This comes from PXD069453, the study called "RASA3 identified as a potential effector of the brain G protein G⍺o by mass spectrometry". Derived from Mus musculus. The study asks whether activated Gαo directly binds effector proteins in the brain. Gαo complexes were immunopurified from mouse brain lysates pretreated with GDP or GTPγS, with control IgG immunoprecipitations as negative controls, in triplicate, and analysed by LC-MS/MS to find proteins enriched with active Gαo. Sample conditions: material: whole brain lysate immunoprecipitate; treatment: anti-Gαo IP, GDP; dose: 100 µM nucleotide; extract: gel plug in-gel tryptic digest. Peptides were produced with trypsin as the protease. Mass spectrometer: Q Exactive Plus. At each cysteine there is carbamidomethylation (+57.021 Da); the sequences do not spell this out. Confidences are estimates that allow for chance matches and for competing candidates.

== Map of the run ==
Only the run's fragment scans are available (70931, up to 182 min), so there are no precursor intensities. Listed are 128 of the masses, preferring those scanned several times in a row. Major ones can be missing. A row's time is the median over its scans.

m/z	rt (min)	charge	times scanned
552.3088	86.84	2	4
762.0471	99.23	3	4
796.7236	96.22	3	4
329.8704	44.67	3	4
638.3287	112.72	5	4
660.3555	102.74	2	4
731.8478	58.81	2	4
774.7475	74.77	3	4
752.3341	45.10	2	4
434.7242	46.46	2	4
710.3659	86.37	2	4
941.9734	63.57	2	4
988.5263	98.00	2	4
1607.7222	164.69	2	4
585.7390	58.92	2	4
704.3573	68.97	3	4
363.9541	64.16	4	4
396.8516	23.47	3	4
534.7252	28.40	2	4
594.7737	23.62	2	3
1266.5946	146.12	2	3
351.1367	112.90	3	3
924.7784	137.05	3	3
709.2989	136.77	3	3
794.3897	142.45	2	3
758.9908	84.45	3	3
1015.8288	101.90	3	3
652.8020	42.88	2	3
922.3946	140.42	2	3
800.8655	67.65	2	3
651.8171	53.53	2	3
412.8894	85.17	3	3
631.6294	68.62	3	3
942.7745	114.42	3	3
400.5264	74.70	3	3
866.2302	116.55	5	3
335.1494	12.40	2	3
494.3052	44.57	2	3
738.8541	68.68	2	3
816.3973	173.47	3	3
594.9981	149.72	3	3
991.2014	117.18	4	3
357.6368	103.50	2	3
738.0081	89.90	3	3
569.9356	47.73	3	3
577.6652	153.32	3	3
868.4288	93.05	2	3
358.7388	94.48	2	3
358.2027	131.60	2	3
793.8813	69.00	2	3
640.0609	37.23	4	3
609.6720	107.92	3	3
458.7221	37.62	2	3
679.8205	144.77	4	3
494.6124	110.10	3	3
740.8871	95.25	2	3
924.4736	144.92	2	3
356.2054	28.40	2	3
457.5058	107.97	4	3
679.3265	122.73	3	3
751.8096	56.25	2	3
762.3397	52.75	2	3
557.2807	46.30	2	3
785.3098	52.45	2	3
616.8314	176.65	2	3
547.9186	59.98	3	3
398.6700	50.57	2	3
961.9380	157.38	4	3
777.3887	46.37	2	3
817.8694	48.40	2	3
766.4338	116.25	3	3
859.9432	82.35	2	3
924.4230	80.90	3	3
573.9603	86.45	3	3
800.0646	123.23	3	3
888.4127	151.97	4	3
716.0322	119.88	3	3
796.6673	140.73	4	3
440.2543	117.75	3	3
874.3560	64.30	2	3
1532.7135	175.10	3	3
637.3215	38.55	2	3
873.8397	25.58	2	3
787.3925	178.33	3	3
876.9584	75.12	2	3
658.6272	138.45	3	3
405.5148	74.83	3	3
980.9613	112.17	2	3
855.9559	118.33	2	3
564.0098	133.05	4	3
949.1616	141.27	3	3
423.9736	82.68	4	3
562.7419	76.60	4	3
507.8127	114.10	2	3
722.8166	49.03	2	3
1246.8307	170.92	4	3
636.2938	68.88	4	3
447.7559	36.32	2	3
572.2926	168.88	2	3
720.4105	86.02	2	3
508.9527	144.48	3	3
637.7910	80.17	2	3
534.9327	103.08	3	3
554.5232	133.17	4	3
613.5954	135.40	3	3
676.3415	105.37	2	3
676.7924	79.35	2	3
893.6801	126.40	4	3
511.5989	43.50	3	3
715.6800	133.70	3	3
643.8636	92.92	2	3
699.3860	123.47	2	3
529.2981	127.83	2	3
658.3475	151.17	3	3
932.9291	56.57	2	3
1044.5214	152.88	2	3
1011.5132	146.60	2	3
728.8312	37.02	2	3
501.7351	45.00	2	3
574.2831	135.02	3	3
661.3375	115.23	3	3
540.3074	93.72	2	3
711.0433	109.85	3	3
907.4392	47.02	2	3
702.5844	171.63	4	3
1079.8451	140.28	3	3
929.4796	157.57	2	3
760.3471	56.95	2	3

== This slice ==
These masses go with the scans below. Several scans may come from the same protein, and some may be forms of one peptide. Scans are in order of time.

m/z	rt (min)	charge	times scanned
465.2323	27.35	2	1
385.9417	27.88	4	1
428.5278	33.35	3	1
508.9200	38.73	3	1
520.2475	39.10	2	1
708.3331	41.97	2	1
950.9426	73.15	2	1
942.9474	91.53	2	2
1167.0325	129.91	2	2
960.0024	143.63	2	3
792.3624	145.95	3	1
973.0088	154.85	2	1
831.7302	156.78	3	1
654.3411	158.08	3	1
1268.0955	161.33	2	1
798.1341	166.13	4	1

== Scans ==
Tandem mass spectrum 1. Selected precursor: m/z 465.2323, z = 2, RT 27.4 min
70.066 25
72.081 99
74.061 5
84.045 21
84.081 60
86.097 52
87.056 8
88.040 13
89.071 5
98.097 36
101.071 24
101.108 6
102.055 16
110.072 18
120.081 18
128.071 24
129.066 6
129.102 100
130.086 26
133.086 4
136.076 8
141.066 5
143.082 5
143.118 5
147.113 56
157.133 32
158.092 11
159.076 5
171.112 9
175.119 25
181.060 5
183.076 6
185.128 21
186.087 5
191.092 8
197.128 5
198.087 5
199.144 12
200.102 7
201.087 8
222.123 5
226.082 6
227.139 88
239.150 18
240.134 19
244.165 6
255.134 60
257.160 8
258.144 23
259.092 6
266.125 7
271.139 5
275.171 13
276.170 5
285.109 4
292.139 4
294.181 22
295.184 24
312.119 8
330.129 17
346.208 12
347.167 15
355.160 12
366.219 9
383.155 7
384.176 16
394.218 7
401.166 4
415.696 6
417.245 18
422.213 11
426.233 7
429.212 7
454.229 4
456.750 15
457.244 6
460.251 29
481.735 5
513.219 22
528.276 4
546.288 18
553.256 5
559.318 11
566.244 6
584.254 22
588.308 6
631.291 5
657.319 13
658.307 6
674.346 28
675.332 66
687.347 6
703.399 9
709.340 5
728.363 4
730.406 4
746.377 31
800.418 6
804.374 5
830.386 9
Assigned peaks: 147.11: y1, 275.17: y2, 346.21: y3, 417.25: y4, 546.29: y5, 675.33: y6, 804.37: y7, 255.13: b2, 384.18: b3, 513.22: b4, 584.25: b5, 129.10: y1-18, 130.09: y1-17, 257.16: y2-18, 258.14: y2-17, 528.28: y5-18, 657.32: y6-18, 658.31: y6-17, 566.24: b5-18, 98.10: a1, 227.14: a2, 271.14: int. AAQ, 312.12: int. EEA-18, 330.13: int. EEA, 401.17: int. EEAA, 72.08: imm V, 84.05: imm E-18, 84.08: imm K-17, 101.07: imm Q, 101.11: imm K, 102.06: imm E
Top candidate: [+26.0157]-VEEEAAQK
Posterior probability: 85%
Other possibilities: n/a
Source protein: Myosin-9 (Myh9, Q8VDD5)

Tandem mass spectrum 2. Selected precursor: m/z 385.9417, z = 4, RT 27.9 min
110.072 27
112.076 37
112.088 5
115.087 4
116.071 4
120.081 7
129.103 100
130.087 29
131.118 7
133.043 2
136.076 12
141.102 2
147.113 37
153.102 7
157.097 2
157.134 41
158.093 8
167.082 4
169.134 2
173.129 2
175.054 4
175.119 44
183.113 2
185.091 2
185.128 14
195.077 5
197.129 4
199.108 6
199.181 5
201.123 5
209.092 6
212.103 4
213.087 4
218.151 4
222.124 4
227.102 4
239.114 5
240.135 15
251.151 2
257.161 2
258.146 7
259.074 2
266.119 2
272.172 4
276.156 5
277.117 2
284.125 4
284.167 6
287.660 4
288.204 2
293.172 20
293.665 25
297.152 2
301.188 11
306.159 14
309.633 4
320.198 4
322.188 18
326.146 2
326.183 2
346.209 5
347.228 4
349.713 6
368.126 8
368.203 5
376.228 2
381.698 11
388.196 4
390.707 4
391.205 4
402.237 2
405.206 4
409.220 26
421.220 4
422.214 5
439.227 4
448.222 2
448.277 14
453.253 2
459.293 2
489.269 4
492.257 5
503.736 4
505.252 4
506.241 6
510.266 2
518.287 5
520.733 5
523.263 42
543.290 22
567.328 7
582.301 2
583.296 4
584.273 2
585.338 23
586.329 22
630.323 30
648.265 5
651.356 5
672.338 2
Assigned peaks: 175.12: y1, 322.19: y2, 409.22: y3, 523.26: y4, 651.36: y5, 326.18: y5^2, 390.71: y6^2, 448.22: y7^2, 158.09: y1-17, 505.25: y4-18, 506.24: y4-17, 381.70: y6-18^2, 503.74: y8-18^2, 112.09: imm R-17, 120.08: imm F
Top candidate: LKQM[+15.9949]EDEKNSFR
Posterior probability: 99%
Other possibilities: n/a
Source protein: Myosin-9 (Myh9, Q8VDD5)

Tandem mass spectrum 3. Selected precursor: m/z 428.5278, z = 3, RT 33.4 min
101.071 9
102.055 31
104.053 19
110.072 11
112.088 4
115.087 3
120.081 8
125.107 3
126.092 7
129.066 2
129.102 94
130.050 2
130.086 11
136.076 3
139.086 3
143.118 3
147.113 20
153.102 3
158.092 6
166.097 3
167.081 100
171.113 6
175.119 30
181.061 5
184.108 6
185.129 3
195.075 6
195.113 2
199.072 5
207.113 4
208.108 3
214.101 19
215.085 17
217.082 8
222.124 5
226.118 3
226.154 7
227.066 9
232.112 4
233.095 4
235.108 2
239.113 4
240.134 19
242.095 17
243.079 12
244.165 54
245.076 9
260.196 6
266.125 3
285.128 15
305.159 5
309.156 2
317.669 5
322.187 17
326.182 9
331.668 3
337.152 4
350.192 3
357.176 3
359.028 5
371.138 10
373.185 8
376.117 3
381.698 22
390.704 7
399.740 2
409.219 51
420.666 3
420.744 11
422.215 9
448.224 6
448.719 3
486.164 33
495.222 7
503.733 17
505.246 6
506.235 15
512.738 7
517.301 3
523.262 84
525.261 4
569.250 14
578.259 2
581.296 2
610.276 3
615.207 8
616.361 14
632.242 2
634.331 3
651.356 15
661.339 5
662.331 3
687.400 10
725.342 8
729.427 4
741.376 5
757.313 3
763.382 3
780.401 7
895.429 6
Relative to scan 2, the neutral mass is about 257.18 Da lighter. Recurring here: that scan's y1, y2, y3, y4, y5, y5^2 and y6^2.
Assigned peaks: 175.12: y1, 322.19: y2, 409.22: y3, 523.26: y4, 651.36: y5, 326.18: y5^2, 780.40: y6, 390.70: y6^2, 895.43: y7, 512.74: y8^2, 578.26: y9^2, 158.09: y1-17, 305.16: y2-17, 505.25: y4-18, 506.24: y4-17, 634.33: y5-17, 317.67: y5-17^2, 381.70: y6-18^2, 503.73: y8-18^2, 569.25: y9-18^2, 242.10: b2-18, 243.08: b2-17, 371.14: b3-18, 486.16: b4-18, 615.21: b5-18, 101.07: a1, 232.11: a2, 207.11: int. SF-28, 217.08: int. ED-28, 227.07: int. ED-18, 235.11: int. SF, 245.08: int. ED, 376.12: int. MED, 102.06: imm E, 104.05: imm M, 112.09: imm R-17, 120.08: imm F
Top candidate: QMEDEKNSFR
Posterior probability: 99%
Other possibilities: n/a
Source protein: Myosin-9 (Myh9, Q8VDD5)

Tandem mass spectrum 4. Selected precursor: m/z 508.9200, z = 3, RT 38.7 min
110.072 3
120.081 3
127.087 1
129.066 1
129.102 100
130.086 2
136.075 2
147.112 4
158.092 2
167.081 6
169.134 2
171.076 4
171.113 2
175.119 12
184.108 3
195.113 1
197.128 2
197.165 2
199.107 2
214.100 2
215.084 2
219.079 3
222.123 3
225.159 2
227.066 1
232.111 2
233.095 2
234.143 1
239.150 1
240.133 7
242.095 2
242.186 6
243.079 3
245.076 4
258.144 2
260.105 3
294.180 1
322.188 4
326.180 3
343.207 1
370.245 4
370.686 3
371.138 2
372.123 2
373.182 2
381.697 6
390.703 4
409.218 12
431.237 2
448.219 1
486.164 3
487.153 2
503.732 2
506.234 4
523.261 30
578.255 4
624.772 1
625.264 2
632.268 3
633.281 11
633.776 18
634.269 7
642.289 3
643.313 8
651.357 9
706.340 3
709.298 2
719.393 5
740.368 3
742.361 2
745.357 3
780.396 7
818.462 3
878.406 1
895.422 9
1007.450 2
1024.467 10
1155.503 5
Relative to scan 2, the neutral mass is about 16.00 Da lighter. The peaks in common include scan 2's y1, y2, y3, y4, y5, y5^2, y6^2 and y7^2.
Assigned peaks: 175.12: y1, 322.19: y2, 409.22: y3, 523.26: y4, 651.36: y5, 326.18: y5^2, 780.40: y6, 390.70: y6^2, 895.42: y7, 448.22: y7^2, 1024.47: y8, 1155.50: y9, 578.26: y9^2, 642.29: y10^2, 706.34: y11^2, 242.19: b2, 370.25: b3, 745.36: b6, 373.18: b6^2, 158.09: y1-17, 506.23: y4-17, 381.70: y6-18^2, 878.41: y7-17, 1007.45: y8-17, 503.73: y8-18^2, 633.28: y10-18^2, 633.78: y10-17^2, 225.16: b2-17, 227.07: int. ED-18, 232.11: int. QM-28, 240.13: int. EK-18, 245.08: int. ED, 258.14: int. EK, 260.11: int. QM, 120.08: imm F
Top candidate: LKQMEDEKNSFR
Posterior probability: 99%
Other possibilities: n/a
Source protein: Myosin-9 (Myh9, Q8VDD5)

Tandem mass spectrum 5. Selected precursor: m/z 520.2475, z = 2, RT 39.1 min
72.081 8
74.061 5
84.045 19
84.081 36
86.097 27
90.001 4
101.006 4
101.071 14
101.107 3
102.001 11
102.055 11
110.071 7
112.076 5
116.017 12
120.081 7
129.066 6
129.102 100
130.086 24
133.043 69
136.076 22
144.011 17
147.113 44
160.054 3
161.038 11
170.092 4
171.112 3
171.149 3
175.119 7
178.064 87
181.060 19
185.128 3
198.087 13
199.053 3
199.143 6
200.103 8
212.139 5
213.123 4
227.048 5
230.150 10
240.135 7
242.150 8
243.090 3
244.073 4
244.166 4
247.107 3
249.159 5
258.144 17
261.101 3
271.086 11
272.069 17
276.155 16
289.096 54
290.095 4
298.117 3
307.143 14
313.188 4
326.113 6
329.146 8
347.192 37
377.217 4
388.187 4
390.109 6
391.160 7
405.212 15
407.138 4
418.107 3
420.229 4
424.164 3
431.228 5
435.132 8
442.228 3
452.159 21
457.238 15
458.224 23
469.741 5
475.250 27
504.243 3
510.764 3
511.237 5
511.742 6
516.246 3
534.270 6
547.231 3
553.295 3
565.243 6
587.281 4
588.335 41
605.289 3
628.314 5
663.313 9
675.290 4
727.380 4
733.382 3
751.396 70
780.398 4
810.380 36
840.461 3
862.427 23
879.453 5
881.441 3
Assigned peaks: 147.11: y1, 276.16: y2, 347.19: y3, 475.25: y4, 588.34: y5, 751.40: y6, 879.45: y7, 289.10: b2, 452.16: b3, 565.24: b4, 129.10: y1-18, 130.09: y1-17, 258.14: y2-18, 457.24: y4-18, 458.22: y4-17, 733.38: y6-18, 862.43: y7-17, 431.23: y7-18^2, 271.09: b2-18, 272.07: b2-17, 435.13: b3-17, 547.23: b4-18, 675.29: b5-18, 133.04: a1, 261.10: a2, 424.16: a3, 511.24: parent-18^2, 200.10: int. QA, 242.15: int. LQ, 313.19: int. LQA, 329.15: int. QAE, 405.21: int. QYL, 442.23: int. LQAE, 84.05: imm E-18, 84.08: imm K-17, 86.10: imm L/I, 101.07: imm Q, 101.11: imm K, 102.06: imm E, 136.08: imm Y, 511.74: parent-18^2 isotope
Top candidate: CQYLQAEK
Posterior probability: 99%
Other possibilities: n/a
Source protein: Myosin-9 (Myh9, Q8VDD5)
Likely co-fragmented peptide: TKFENLCK (2+, m/z 520.27): 230.15: b2, 307.14: y2, 377.22: b3, 420.23: y3, 534.27: y4, 663.31: y5, 810.38: y6

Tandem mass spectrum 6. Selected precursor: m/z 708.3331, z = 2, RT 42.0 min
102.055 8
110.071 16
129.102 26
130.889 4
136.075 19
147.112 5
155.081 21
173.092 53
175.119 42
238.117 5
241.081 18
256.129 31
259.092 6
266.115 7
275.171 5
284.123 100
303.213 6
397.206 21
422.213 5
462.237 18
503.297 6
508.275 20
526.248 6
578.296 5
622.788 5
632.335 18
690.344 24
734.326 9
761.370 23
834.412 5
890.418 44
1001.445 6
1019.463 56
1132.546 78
Assigned peaks: 175.12: y1, 303.21: y2, 503.30: y4, 632.34: y5, 761.37: y6, 890.42: y7, 1019.46: y8, 1132.55: y9, 284.12: b2, 397.21: b3, 526.25: b4, 1001.45: y8-18, 266.12: b2-18, 256.13: a2, 241.08: int. EE-18, 259.09: int. EE, 102.06: imm E
Top candidate: [+26.0157]-EQLEEEEEAKR
Posterior probability: 90%
Other possibilities: n/a
Source protein: Myosin-9 (Myh9, Q8VDD5)

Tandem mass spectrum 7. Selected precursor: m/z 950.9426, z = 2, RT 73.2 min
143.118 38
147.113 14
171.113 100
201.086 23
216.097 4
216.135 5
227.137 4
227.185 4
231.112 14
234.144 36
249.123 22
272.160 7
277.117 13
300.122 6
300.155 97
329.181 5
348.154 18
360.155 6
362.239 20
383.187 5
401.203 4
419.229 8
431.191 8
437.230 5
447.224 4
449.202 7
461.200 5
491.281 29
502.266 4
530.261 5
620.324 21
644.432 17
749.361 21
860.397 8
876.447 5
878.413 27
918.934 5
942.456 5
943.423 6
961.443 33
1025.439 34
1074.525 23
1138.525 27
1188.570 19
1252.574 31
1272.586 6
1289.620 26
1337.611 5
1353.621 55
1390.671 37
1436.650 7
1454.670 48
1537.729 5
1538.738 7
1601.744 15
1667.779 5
Assigned peaks: 147.11: y1, 234.14: y2, 362.24: y3, 491.28: y4, 620.32: y5, 749.36: y6, 878.41: y7, 1025.44: y8, 1138.53: y9, 1252.57: y10, 1353.62: y11, 1454.67: y12, 1601.74: y13, 171.11: b2, 300.16: b3, 447.22: b4, 876.45: b8, 216.14: y2-18, 860.40: y7-18, 961.44: y8-64, 1074.53: y9-64, 1188.57: y10-64, 1289.62: y11-64, 1390.67: y12-64, 1436.65: y12-18, 1537.73: y13-64, 530.26: b5-18, 143.12: a2, 272.16: a3, 419.23: a4, 201.09: int. AE, 216.10: int. TN, 231.11: int. FT-18, 249.12: int. FT, 277.12: int. EF, 329.18: int. TNL, 348.15: int. AEF, 449.20: int. AEFT, 1538.74: y13-64 isotope
Top candidate: VAEFTTNLM[+15.9949]EEEEKSK
Posterior probability: 99%
Other possibilities: n/a
Source protein: Myosin-9 (Myh9, Q8VDD5)

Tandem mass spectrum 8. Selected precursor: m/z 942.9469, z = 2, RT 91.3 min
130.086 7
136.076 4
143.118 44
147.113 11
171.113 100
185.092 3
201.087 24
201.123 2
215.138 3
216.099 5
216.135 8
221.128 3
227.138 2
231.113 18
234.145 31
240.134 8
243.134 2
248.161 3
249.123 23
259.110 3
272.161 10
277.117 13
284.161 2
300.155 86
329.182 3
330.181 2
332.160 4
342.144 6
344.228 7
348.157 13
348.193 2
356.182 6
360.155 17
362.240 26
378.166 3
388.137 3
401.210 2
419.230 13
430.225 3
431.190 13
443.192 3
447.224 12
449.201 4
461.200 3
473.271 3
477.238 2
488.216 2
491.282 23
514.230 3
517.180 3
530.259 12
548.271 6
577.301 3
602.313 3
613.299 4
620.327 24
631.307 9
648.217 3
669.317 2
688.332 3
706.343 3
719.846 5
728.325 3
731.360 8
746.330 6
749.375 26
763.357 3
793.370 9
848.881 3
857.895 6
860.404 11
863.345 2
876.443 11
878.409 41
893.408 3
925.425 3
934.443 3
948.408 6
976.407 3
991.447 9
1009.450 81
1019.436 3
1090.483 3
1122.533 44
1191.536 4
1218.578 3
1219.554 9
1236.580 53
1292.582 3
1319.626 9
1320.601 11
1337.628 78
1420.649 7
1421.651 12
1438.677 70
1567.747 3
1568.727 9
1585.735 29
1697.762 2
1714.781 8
Against scan 7, the neutral mass is about 15.99 Da lighter. Recurring here: that scan's b8, y1, y2, y3, y4, y5, y6 and y7. Shifted by that mass: scan 7's y8 to 1009.45, y9 to 1122.53, y10 to 1236.58, y11 to 1337.63, y12 to 1438.68.
Assigned peaks: 147.11: y1, 234.15: y2, 362.24: y3, 491.28: y4, 620.33: y5, 749.38: y6, 878.41: y7, 1009.45: y8, 1122.53: y9, 1236.58: y10, 1337.63: y11, 669.32: y11^2, 1438.68: y12, 719.85: y12^2, 1585.74: y13, 793.37: y13^2, 1714.78: y14, 857.90: y14^2, 893.41: y15^2, 171.11: b2, 300.16: b3, 447.22: b4, 548.27: b5, 763.36: b7, 876.44: b8, 130.09: y1-17, 216.14: y2-18, 344.23: y3-18, 473.27: y4-18, 602.31: y5-18, 731.36: y6-18, 860.40: y7-18, 991.45: y8-18, 1218.58: y10-18, 1219.55: y10-17, 1319.63: y11-18, 1320.60: y11-17, 1420.65: y12-18, 1421.65: y12-17, 1567.75: y13-18, 1568.73: y13-17, 1697.76: y14-17, 848.88: y14-18^2, 530.26: b5-18, 631.31: b6-18, 746.33: b7-17, 143.12: a2, 272.16: a3, 419.23: a4, 934.44: parent-17^2, 201.09: int. AE, 216.10: int. TN, 221.13: int. FT-28, 231.11: int. FT-18, 249.12: int. FT, 259.11: int. EF-18, 277.12: int. EF, 329.18: int. TNL, 348.16: int. AEF, 360.16: int. EFT-18, 378.17: int. EFT, 388.14: int. EEE, 449.20: int. AEFT, 488.22: int. NLME, 517.18: int. EEEE
Top candidate: VAEFTTNLMEEEEKSK
Posterior probability: 99%
Other possibilities: n/a
Source protein: Myosin-9 (Myh9, Q8VDD5)

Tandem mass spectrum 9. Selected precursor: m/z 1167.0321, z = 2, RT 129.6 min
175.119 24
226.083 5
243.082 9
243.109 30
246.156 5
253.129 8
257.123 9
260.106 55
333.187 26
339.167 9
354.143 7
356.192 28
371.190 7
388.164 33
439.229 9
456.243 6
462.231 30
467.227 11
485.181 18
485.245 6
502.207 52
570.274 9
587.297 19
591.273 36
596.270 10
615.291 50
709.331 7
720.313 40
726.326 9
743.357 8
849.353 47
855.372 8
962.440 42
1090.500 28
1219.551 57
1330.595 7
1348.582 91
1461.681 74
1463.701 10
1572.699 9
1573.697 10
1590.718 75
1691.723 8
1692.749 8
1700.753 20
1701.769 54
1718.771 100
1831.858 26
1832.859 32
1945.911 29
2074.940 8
Assigned peaks: 175.12: y1, 246.16: y2, 333.19: y3, 462.23: y4, 591.27: y5, 720.31: y6, 849.35: y7, 962.44: y8, 1090.50: y9, 1219.55: y10, 1348.58: y11, 1461.68: y12, 1590.72: y13, 1718.77: y14, 1831.86: y15, 1945.91: y16, 260.11: b2, 388.16: b3, 502.21: b4, 615.29: b5, 743.36: b6, 1330.60: y11-18, 1572.70: y13-18, 1573.70: y13-17, 1700.75: y14-18, 1701.77: y14-17, 243.08: b2-17, 485.18: b4-17, 726.33: b6-17, 855.37: b7-17, 587.30: a5, 243.11: int. QN, 257.12: int. QQ, 356.19: int. QNI, 371.19: int. IQE, 1832.86: y15 isotope
Top candidate: MQQNIQELEEQLEEEESAR
Posterior probability: 99%
Other possibilities: n/a
Source protein: Myosin-9 (Myh9, Q8VDD5)

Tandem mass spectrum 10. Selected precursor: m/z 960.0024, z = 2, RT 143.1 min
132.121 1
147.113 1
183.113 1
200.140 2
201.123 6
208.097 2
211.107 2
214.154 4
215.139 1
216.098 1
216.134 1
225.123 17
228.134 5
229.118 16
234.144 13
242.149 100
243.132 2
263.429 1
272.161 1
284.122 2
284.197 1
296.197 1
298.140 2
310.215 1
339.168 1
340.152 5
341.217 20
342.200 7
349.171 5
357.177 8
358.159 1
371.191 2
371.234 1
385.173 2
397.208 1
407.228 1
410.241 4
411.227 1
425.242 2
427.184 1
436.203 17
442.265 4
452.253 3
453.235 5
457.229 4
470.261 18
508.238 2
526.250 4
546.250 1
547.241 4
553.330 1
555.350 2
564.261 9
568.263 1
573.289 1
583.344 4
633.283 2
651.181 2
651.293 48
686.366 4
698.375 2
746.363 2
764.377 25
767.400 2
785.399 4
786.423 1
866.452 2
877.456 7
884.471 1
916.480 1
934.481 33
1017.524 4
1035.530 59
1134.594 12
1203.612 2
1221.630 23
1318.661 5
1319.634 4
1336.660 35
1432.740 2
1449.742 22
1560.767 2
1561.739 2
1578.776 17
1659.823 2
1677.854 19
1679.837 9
Assigned peaks: 147.11: y1, 234.14: y2, 349.17: y3, 436.20: y4, 564.26: y5, 651.29: y6, 764.38: y7, 877.46: y8, 934.48: y9, 1035.53: y10, 1134.59: y11, 1221.63: y12, 1336.66: y13, 1449.74: y14, 1578.78: y15, 1677.85: y16, 242.15: b2, 341.22: b3, 470.26: b4, 583.34: b5, 698.38: b6, 785.40: b7, 884.47: b8, 216.13: y2-18, 546.25: y5-18, 633.28: y6-18, 746.36: y7-18, 916.48: y9-18, 1017.52: y10-18, 1203.61: y12-18, 1319.63: y13-17, 1560.77: y15-18, 225.12: b2-17, 452.25: b4-18, 453.24: b4-17, 866.45: b8-18, 214.15: a2, 442.27: a4, 555.35: a5, 183.11: int. VT-18, 200.14: int. QV-28, 201.12: int. VT, 211.11: int. VE-18, 215.14: int. EL-28, 216.10: int. SQ, 228.13: int. QV, 229.12: int. VE, 243.13: int. EL, 272.16: int. TGL, 284.20: int. GLL, 339.17: int. QVE-18, 340.15: int. ELD-18, 342.20: int. VEL, 357.18: int. QVE, 358.16: int. ELD, 457.23: int. VELD
Top candidate: LQVELDSVTGLLSQSDSK
Posterior probability: 99%
Other possibilities: n/a
Source protein: Myosin-9 (Myh9, Q8VDD5)

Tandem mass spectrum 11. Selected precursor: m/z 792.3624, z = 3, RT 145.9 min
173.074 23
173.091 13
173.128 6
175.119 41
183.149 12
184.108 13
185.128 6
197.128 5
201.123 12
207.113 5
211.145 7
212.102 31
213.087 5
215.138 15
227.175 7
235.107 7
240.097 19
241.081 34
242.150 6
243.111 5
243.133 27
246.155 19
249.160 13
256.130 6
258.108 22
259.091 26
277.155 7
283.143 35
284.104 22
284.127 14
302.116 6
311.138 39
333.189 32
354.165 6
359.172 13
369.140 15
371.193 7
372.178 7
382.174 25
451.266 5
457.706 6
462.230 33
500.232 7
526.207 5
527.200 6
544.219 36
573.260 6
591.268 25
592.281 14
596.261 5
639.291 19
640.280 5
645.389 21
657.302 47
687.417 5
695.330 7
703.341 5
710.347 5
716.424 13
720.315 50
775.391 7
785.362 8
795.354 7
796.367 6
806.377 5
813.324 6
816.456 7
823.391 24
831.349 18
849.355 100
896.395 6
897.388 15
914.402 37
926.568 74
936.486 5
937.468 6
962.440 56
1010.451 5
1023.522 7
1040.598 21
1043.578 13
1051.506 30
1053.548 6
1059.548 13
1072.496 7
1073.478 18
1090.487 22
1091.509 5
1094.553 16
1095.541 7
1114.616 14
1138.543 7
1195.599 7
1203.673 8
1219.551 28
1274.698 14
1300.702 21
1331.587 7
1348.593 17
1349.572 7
Assigned peaks: 175.12: y1, 246.16: y2, 333.19: y3, 462.23: y4, 591.27: y5, 720.32: y6, 849.36: y7, 962.44: y8, 1090.49: y9, 1219.55: y10, 1348.59: y11, 302.12: b2, 544.22: b4, 657.30: b5, 785.36: b6, 914.40: b7, 573.26: y5-18, 831.35: y7-18, 1072.50: y9-18, 1073.48: y9-17, 284.10: b2-18, 526.21: b4-18, 527.20: b4-17, 639.29: b5-18, 640.28: b5-17, 896.40: b7-18, 897.39: b7-17, 1010.45: b8-17, 215.14: int. EL-28, 240.10: int. QE-18, 241.08: int. EE-18, 242.15: int. IQ, 243.11: int. QN, 243.13: int. EL, 258.11: int. QE, 259.09: int. EE, 354.17: int. ELE-18, 371.19: int. IQE, 372.18: int. ELE, 500.23: int. QELE
Top candidate: [+42.0106]-MQQNIQELEEQLEEEESAR
Posterior probability: 35%
Other possibilities: n/a
Source protein: Myosin-9 (Myh9, Q8VDD5), if the peptide is right

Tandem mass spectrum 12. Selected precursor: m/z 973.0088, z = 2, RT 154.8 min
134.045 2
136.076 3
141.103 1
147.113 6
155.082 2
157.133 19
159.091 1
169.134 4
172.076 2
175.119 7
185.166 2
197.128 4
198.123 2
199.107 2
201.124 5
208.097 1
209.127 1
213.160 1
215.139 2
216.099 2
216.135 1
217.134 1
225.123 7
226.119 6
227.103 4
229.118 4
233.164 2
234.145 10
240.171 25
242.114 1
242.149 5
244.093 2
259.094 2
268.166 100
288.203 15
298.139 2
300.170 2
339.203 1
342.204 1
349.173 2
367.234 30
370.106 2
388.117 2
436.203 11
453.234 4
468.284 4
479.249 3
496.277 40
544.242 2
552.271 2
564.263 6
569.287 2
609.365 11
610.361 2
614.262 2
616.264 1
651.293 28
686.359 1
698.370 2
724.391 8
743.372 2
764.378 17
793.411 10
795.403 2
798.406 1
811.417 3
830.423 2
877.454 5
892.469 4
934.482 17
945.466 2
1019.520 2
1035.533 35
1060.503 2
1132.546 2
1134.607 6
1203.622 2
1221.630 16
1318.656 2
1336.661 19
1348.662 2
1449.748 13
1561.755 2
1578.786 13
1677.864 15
Relative to scan 10, the neutral mass is about 26.01 Da heavier. The peaks in common include that scan's y9, y10, y11, y12, y13, y14, y15 and y16. Moved by the same mass: scan 10's b2 to 268.17, b3 to 367.23, b4 to 496.28, b5 to 609.37, b6 to 724.39.
Assigned peaks: 147.11: y1, 234.15: y2, 349.17: y3, 436.20: y4, 564.26: y5, 651.29: y6, 764.38: y7, 877.45: y8, 934.48: y9, 1035.53: y10, 1134.61: y11, 1221.63: y12, 1336.66: y13, 1449.75: y14, 1578.79: y15, 1677.86: y16, 268.17: b2, 367.23: b3, 496.28: b4, 609.37: b5, 724.39: b6, 811.42: b7, 216.14: y2-18, 1203.62: y12-18, 1318.66: y13-18, 1561.76: y15-17, 830.42: y16-18^2, 479.25: b4-17, 793.41: b7-18, 892.47: b8-18, 240.17: a2, 468.28: a4, 201.12: int. VT, 216.10: int. SQ, 229.12: int. VE, 342.20: int. VEL
Top candidate: [+26.0157]-LQVELDSVTGLLSQSDSK
Posterior probability: 85%
Other possibilities: n/a
Source protein: Myosin-9 (Myh9, Q8VDD5)

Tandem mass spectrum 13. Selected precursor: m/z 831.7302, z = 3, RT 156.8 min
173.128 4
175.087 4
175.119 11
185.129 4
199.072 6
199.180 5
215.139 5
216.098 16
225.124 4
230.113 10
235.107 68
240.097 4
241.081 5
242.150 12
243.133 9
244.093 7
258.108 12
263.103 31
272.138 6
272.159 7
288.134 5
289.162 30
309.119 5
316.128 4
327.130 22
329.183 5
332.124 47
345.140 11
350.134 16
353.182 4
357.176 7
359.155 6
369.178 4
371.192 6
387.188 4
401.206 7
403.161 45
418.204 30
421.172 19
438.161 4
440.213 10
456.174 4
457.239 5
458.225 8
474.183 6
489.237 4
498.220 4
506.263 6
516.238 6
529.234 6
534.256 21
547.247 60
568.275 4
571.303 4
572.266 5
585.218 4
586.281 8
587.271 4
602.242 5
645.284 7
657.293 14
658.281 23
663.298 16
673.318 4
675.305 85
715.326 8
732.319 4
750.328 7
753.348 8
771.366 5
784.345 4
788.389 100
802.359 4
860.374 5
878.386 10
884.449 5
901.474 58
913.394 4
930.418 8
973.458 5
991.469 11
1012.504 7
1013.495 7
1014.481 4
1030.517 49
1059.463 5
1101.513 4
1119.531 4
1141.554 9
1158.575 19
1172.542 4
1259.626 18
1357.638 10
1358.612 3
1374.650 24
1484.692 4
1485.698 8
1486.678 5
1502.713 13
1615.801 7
Assigned peaks: 175.12: y1, 289.16: y2, 418.20: y3, 547.25: y4, 675.31: y5, 788.39: y6, 901.47: y7, 1030.52: y8, 1158.58: y9, 1259.63: y10, 1374.65: y11, 1502.71: y12, 1615.80: y13, 263.10: b2, 350.13: b3, 421.17: b4, 534.26: b5, 663.30: b6, 750.33: b7, 878.39: b8, 991.47: b9, 1119.53: b10, 272.14: y2-17, 529.23: y4-18, 657.29: y5-18, 658.28: y5-17, 771.37: y6-17, 884.45: y7-17, 1012.50: y8-18, 1013.50: y8-17, 1141.55: y9-17, 1484.69: y12-18, 332.12: b3-18, 403.16: b4-18, 645.28: b6-18, 732.32: b7-18, 860.37: b8-18, 973.46: b9-18, 1101.51: b10-18, 235.11: a2, 506.26: a5, 185.13: int. AL, 215.14: int. LE-28, 216.10: int. SQ, 225.12: int. LE-18, 230.11: int. TQ, 240.10: int. QE-18, 242.15: int. QL, 243.13: int. LE, 244.09: int. QD, 258.11: int. QE, 272.16: int. SAL, 327.13: int. ESQ-18, 329.18: int. SQL, 345.14: int. ESQ, 353.18: int. QEL-18, 357.18: int. LQD, 359.16: int. TQE, 371.19: int. QEL, 457.24: int. SQLQ, 458.23: int. LESQ, 474.18: int. DTQE
Top candidate: DFSALESQLQDTQELLQEENR
Posterior probability: 99%
Other possibilities: n/a
Source protein: Myosin-9 (Myh9, Q8VDD5)

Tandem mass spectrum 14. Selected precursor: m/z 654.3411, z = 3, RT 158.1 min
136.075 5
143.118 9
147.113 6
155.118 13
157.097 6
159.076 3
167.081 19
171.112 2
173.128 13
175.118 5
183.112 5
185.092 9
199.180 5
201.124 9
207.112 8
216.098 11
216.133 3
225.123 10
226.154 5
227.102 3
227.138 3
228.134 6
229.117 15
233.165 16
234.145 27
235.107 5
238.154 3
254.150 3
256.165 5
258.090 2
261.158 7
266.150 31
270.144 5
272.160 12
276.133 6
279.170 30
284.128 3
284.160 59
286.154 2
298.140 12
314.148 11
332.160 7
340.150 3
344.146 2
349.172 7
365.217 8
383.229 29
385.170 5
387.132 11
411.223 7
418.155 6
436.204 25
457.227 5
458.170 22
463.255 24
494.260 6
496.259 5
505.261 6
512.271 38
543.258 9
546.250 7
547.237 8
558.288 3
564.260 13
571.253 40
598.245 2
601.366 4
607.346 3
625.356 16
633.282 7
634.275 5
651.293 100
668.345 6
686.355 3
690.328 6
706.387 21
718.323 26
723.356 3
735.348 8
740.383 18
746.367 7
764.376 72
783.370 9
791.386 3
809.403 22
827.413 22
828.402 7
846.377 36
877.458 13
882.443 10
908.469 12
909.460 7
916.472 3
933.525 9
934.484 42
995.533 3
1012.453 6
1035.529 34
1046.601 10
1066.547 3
Against scan 10, the neutral mass is about 42.01 Da heavier. Recurring here: that scan's y3, y4, y5, y6, y7, y8, y9 and y10. Moved by the same mass: scan 10's b2 to 284.16, b3 to 383.23, b4 to 512.27, b5 to 625.36, b6 to 740.38.
Assigned peaks: 147.11: y1, 234.15: y2, 349.17: y3, 436.20: y4, 564.26: y5, 651.29: y6, 764.38: y7, 877.46: y8, 934.48: y9, 1035.53: y10, 284.16: b2, 383.23: b3, 512.27: b4, 625.36: b5, 740.38: b6, 827.41: b7, 216.13: y2-18, 546.25: y5-18, 547.24: y5-17, 633.28: y6-18, 746.37: y7-18, 916.47: y9-18, 266.15: b2-18, 365.22: b3-18, 494.26: b4-18, 607.35: b5-18, 723.36: b6-17, 809.40: b7-18, 908.47: b8-18, 909.46: b8-17, 1066.55: b10-18, 256.17: a2, 143.12: int. GL-28, 159.08: int. TG, 171.11: int. GL, 173.13: int. VT-28, 183.11: int. VT-18, 201.12: int. VT, 216.10: int. SQ, 228.13: int. QV, 229.12: int. VE, 254.15: int. TGL-18, 272.16: int. TGL, 418.16: int. SQSD, 457.23: int. VELD
Top candidate: [+42.0106]-LQVELDSVTGLLSQSDSK
Posterior probability: 85%
Other possibilities: n/a
Source protein: Myosin-9 (Myh9, Q8VDD5)

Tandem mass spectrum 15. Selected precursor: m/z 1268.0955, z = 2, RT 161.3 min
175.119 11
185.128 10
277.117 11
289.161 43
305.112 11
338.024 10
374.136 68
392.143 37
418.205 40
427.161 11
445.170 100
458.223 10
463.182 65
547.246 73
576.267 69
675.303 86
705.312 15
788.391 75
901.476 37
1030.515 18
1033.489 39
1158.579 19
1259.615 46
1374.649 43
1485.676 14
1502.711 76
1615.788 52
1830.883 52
Relative to scan 13, this peptide measures about 42.01 Da heavier. Shared peaks include scan 13's y6, y7, y8, y9, y10, y11, y12 and y13. Moved by the same mass: that scan's b2 to 305.11, b3 to 392.14, b4 to 463.18, b5 to 576.27, b6 to 705.31.
Assigned peaks: 175.12: y1, 289.16: y2, 418.21: y3, 547.25: y4, 675.30: y5, 788.39: y6, 901.48: y7, 1030.52: y8, 1158.58: y9, 1259.62: y10, 1374.65: y11, 1502.71: y12, 1615.79: y13, 1830.88: y15, 305.11: b2, 392.14: b3, 463.18: b4, 576.27: b5, 705.31: b6, 1033.49: b9, 1485.68: y12-17, 374.14: b3-18, 445.17: b4-18, 277.12: a2, 185.13: int. AL, 458.22: int. LESQ
Top candidate: [+42.0106]-DFSALESQLQDTQELLQEENR
Posterior probability: 90%
Other possibilities: n/a
Source protein: Myosin-9 (Myh9, Q8VDD5)

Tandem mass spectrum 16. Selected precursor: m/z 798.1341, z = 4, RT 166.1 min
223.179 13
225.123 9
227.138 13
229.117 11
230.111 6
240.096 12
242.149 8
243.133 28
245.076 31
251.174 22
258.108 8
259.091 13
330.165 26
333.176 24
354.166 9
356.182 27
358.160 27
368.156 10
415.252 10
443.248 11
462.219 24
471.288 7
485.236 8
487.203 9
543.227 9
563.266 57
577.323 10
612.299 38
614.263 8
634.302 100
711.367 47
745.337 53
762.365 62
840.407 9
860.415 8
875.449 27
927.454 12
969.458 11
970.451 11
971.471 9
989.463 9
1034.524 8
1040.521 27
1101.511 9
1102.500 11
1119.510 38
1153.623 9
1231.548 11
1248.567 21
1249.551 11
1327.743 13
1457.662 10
Assigned peaks: 333.18: y3, 462.22: y4, 563.27: y5, 634.30: y6, 762.37: y7, 875.45: y8, 1119.51: y10, 1248.57: y11, 227.14: b2, 356.18: b3, 612.30: b5, 711.37: b6, 840.41: b7, 969.46: b8, 971.47: b16^2, 745.34: y7-17, 1101.51: y10-18, 1102.50: y10-17, 1231.55: y11-17, 225.12: int. LE-18, 229.12: int. VE, 240.10: int. EQ-18, 242.15: int. QL, 243.13: int. LE, 245.08: int. ED, 258.11: int. EQ, 259.09: int. EE, 358.16: int. VEE, 485.24: int. EQQV, 487.20: int. ELED
Top candidate: [+42.0106]-ALEQQVEEMKTQLEELEDELQATEDAK
Posterior probability: 85%
Other possibilities: n/a
Source protein: Myosin-9 (Myh9, Q8VDD5)

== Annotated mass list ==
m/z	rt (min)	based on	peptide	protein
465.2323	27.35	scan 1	[+26.0157]-VEEEAAQK	Myh9
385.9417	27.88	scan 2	LKQM[+15.9949]EDEKNSFR	Myh9
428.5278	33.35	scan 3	QMEDEKNSFR	Myh9
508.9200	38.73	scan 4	LKQMEDEKNSFR	Myh9
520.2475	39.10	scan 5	CQYLQAEK	Myh9
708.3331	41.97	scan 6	[+26.0157]-EQLEEEEEAKR	Myh9
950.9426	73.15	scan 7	VAEFTTNLM[+15.9949]EEEEKSK	Myh9
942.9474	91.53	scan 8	VAEFTTNLMEEEEKSK	Myh9
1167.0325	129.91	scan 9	MQQNIQELEEQLEEEESAR	Myh9
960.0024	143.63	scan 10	LQVELDSVTGLLSQSDSK	Myh9
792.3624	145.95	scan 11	[+42.0106]-MQQNIQELEEQLEEEESAR (only a guess)	Myh9, if the peptide is right
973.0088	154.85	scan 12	[+26.0157]-LQVELDSVTGLLSQSDSK	Myh9
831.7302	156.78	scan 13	DFSALESQLQDTQELLQEENR	Myh9
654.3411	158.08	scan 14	[+42.0106]-LQVELDSVTGLLSQSDSK	Myh9
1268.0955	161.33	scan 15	[+42.0106]-DFSALESQLQDTQELLQEENR	Myh9
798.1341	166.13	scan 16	[+42.0106]-ALEQQVEEMKTQLEELEDELQATEDAK	Myh9

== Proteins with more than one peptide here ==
- Scans 1, 2, 3, 4, 5, 6, 7, 8, 9, 10, 12, 13, 14, 15 and 16: 10 peptides of Myosin-9 (Myh9, Q8VDD5). These scans cover residues 931-938, 941-959, 1001-1016, 1092-1099, 1278-1295, 1302-1322, 1331-1353 and 1529-1555 of its 1960 residues. Scan 11 may belong here too.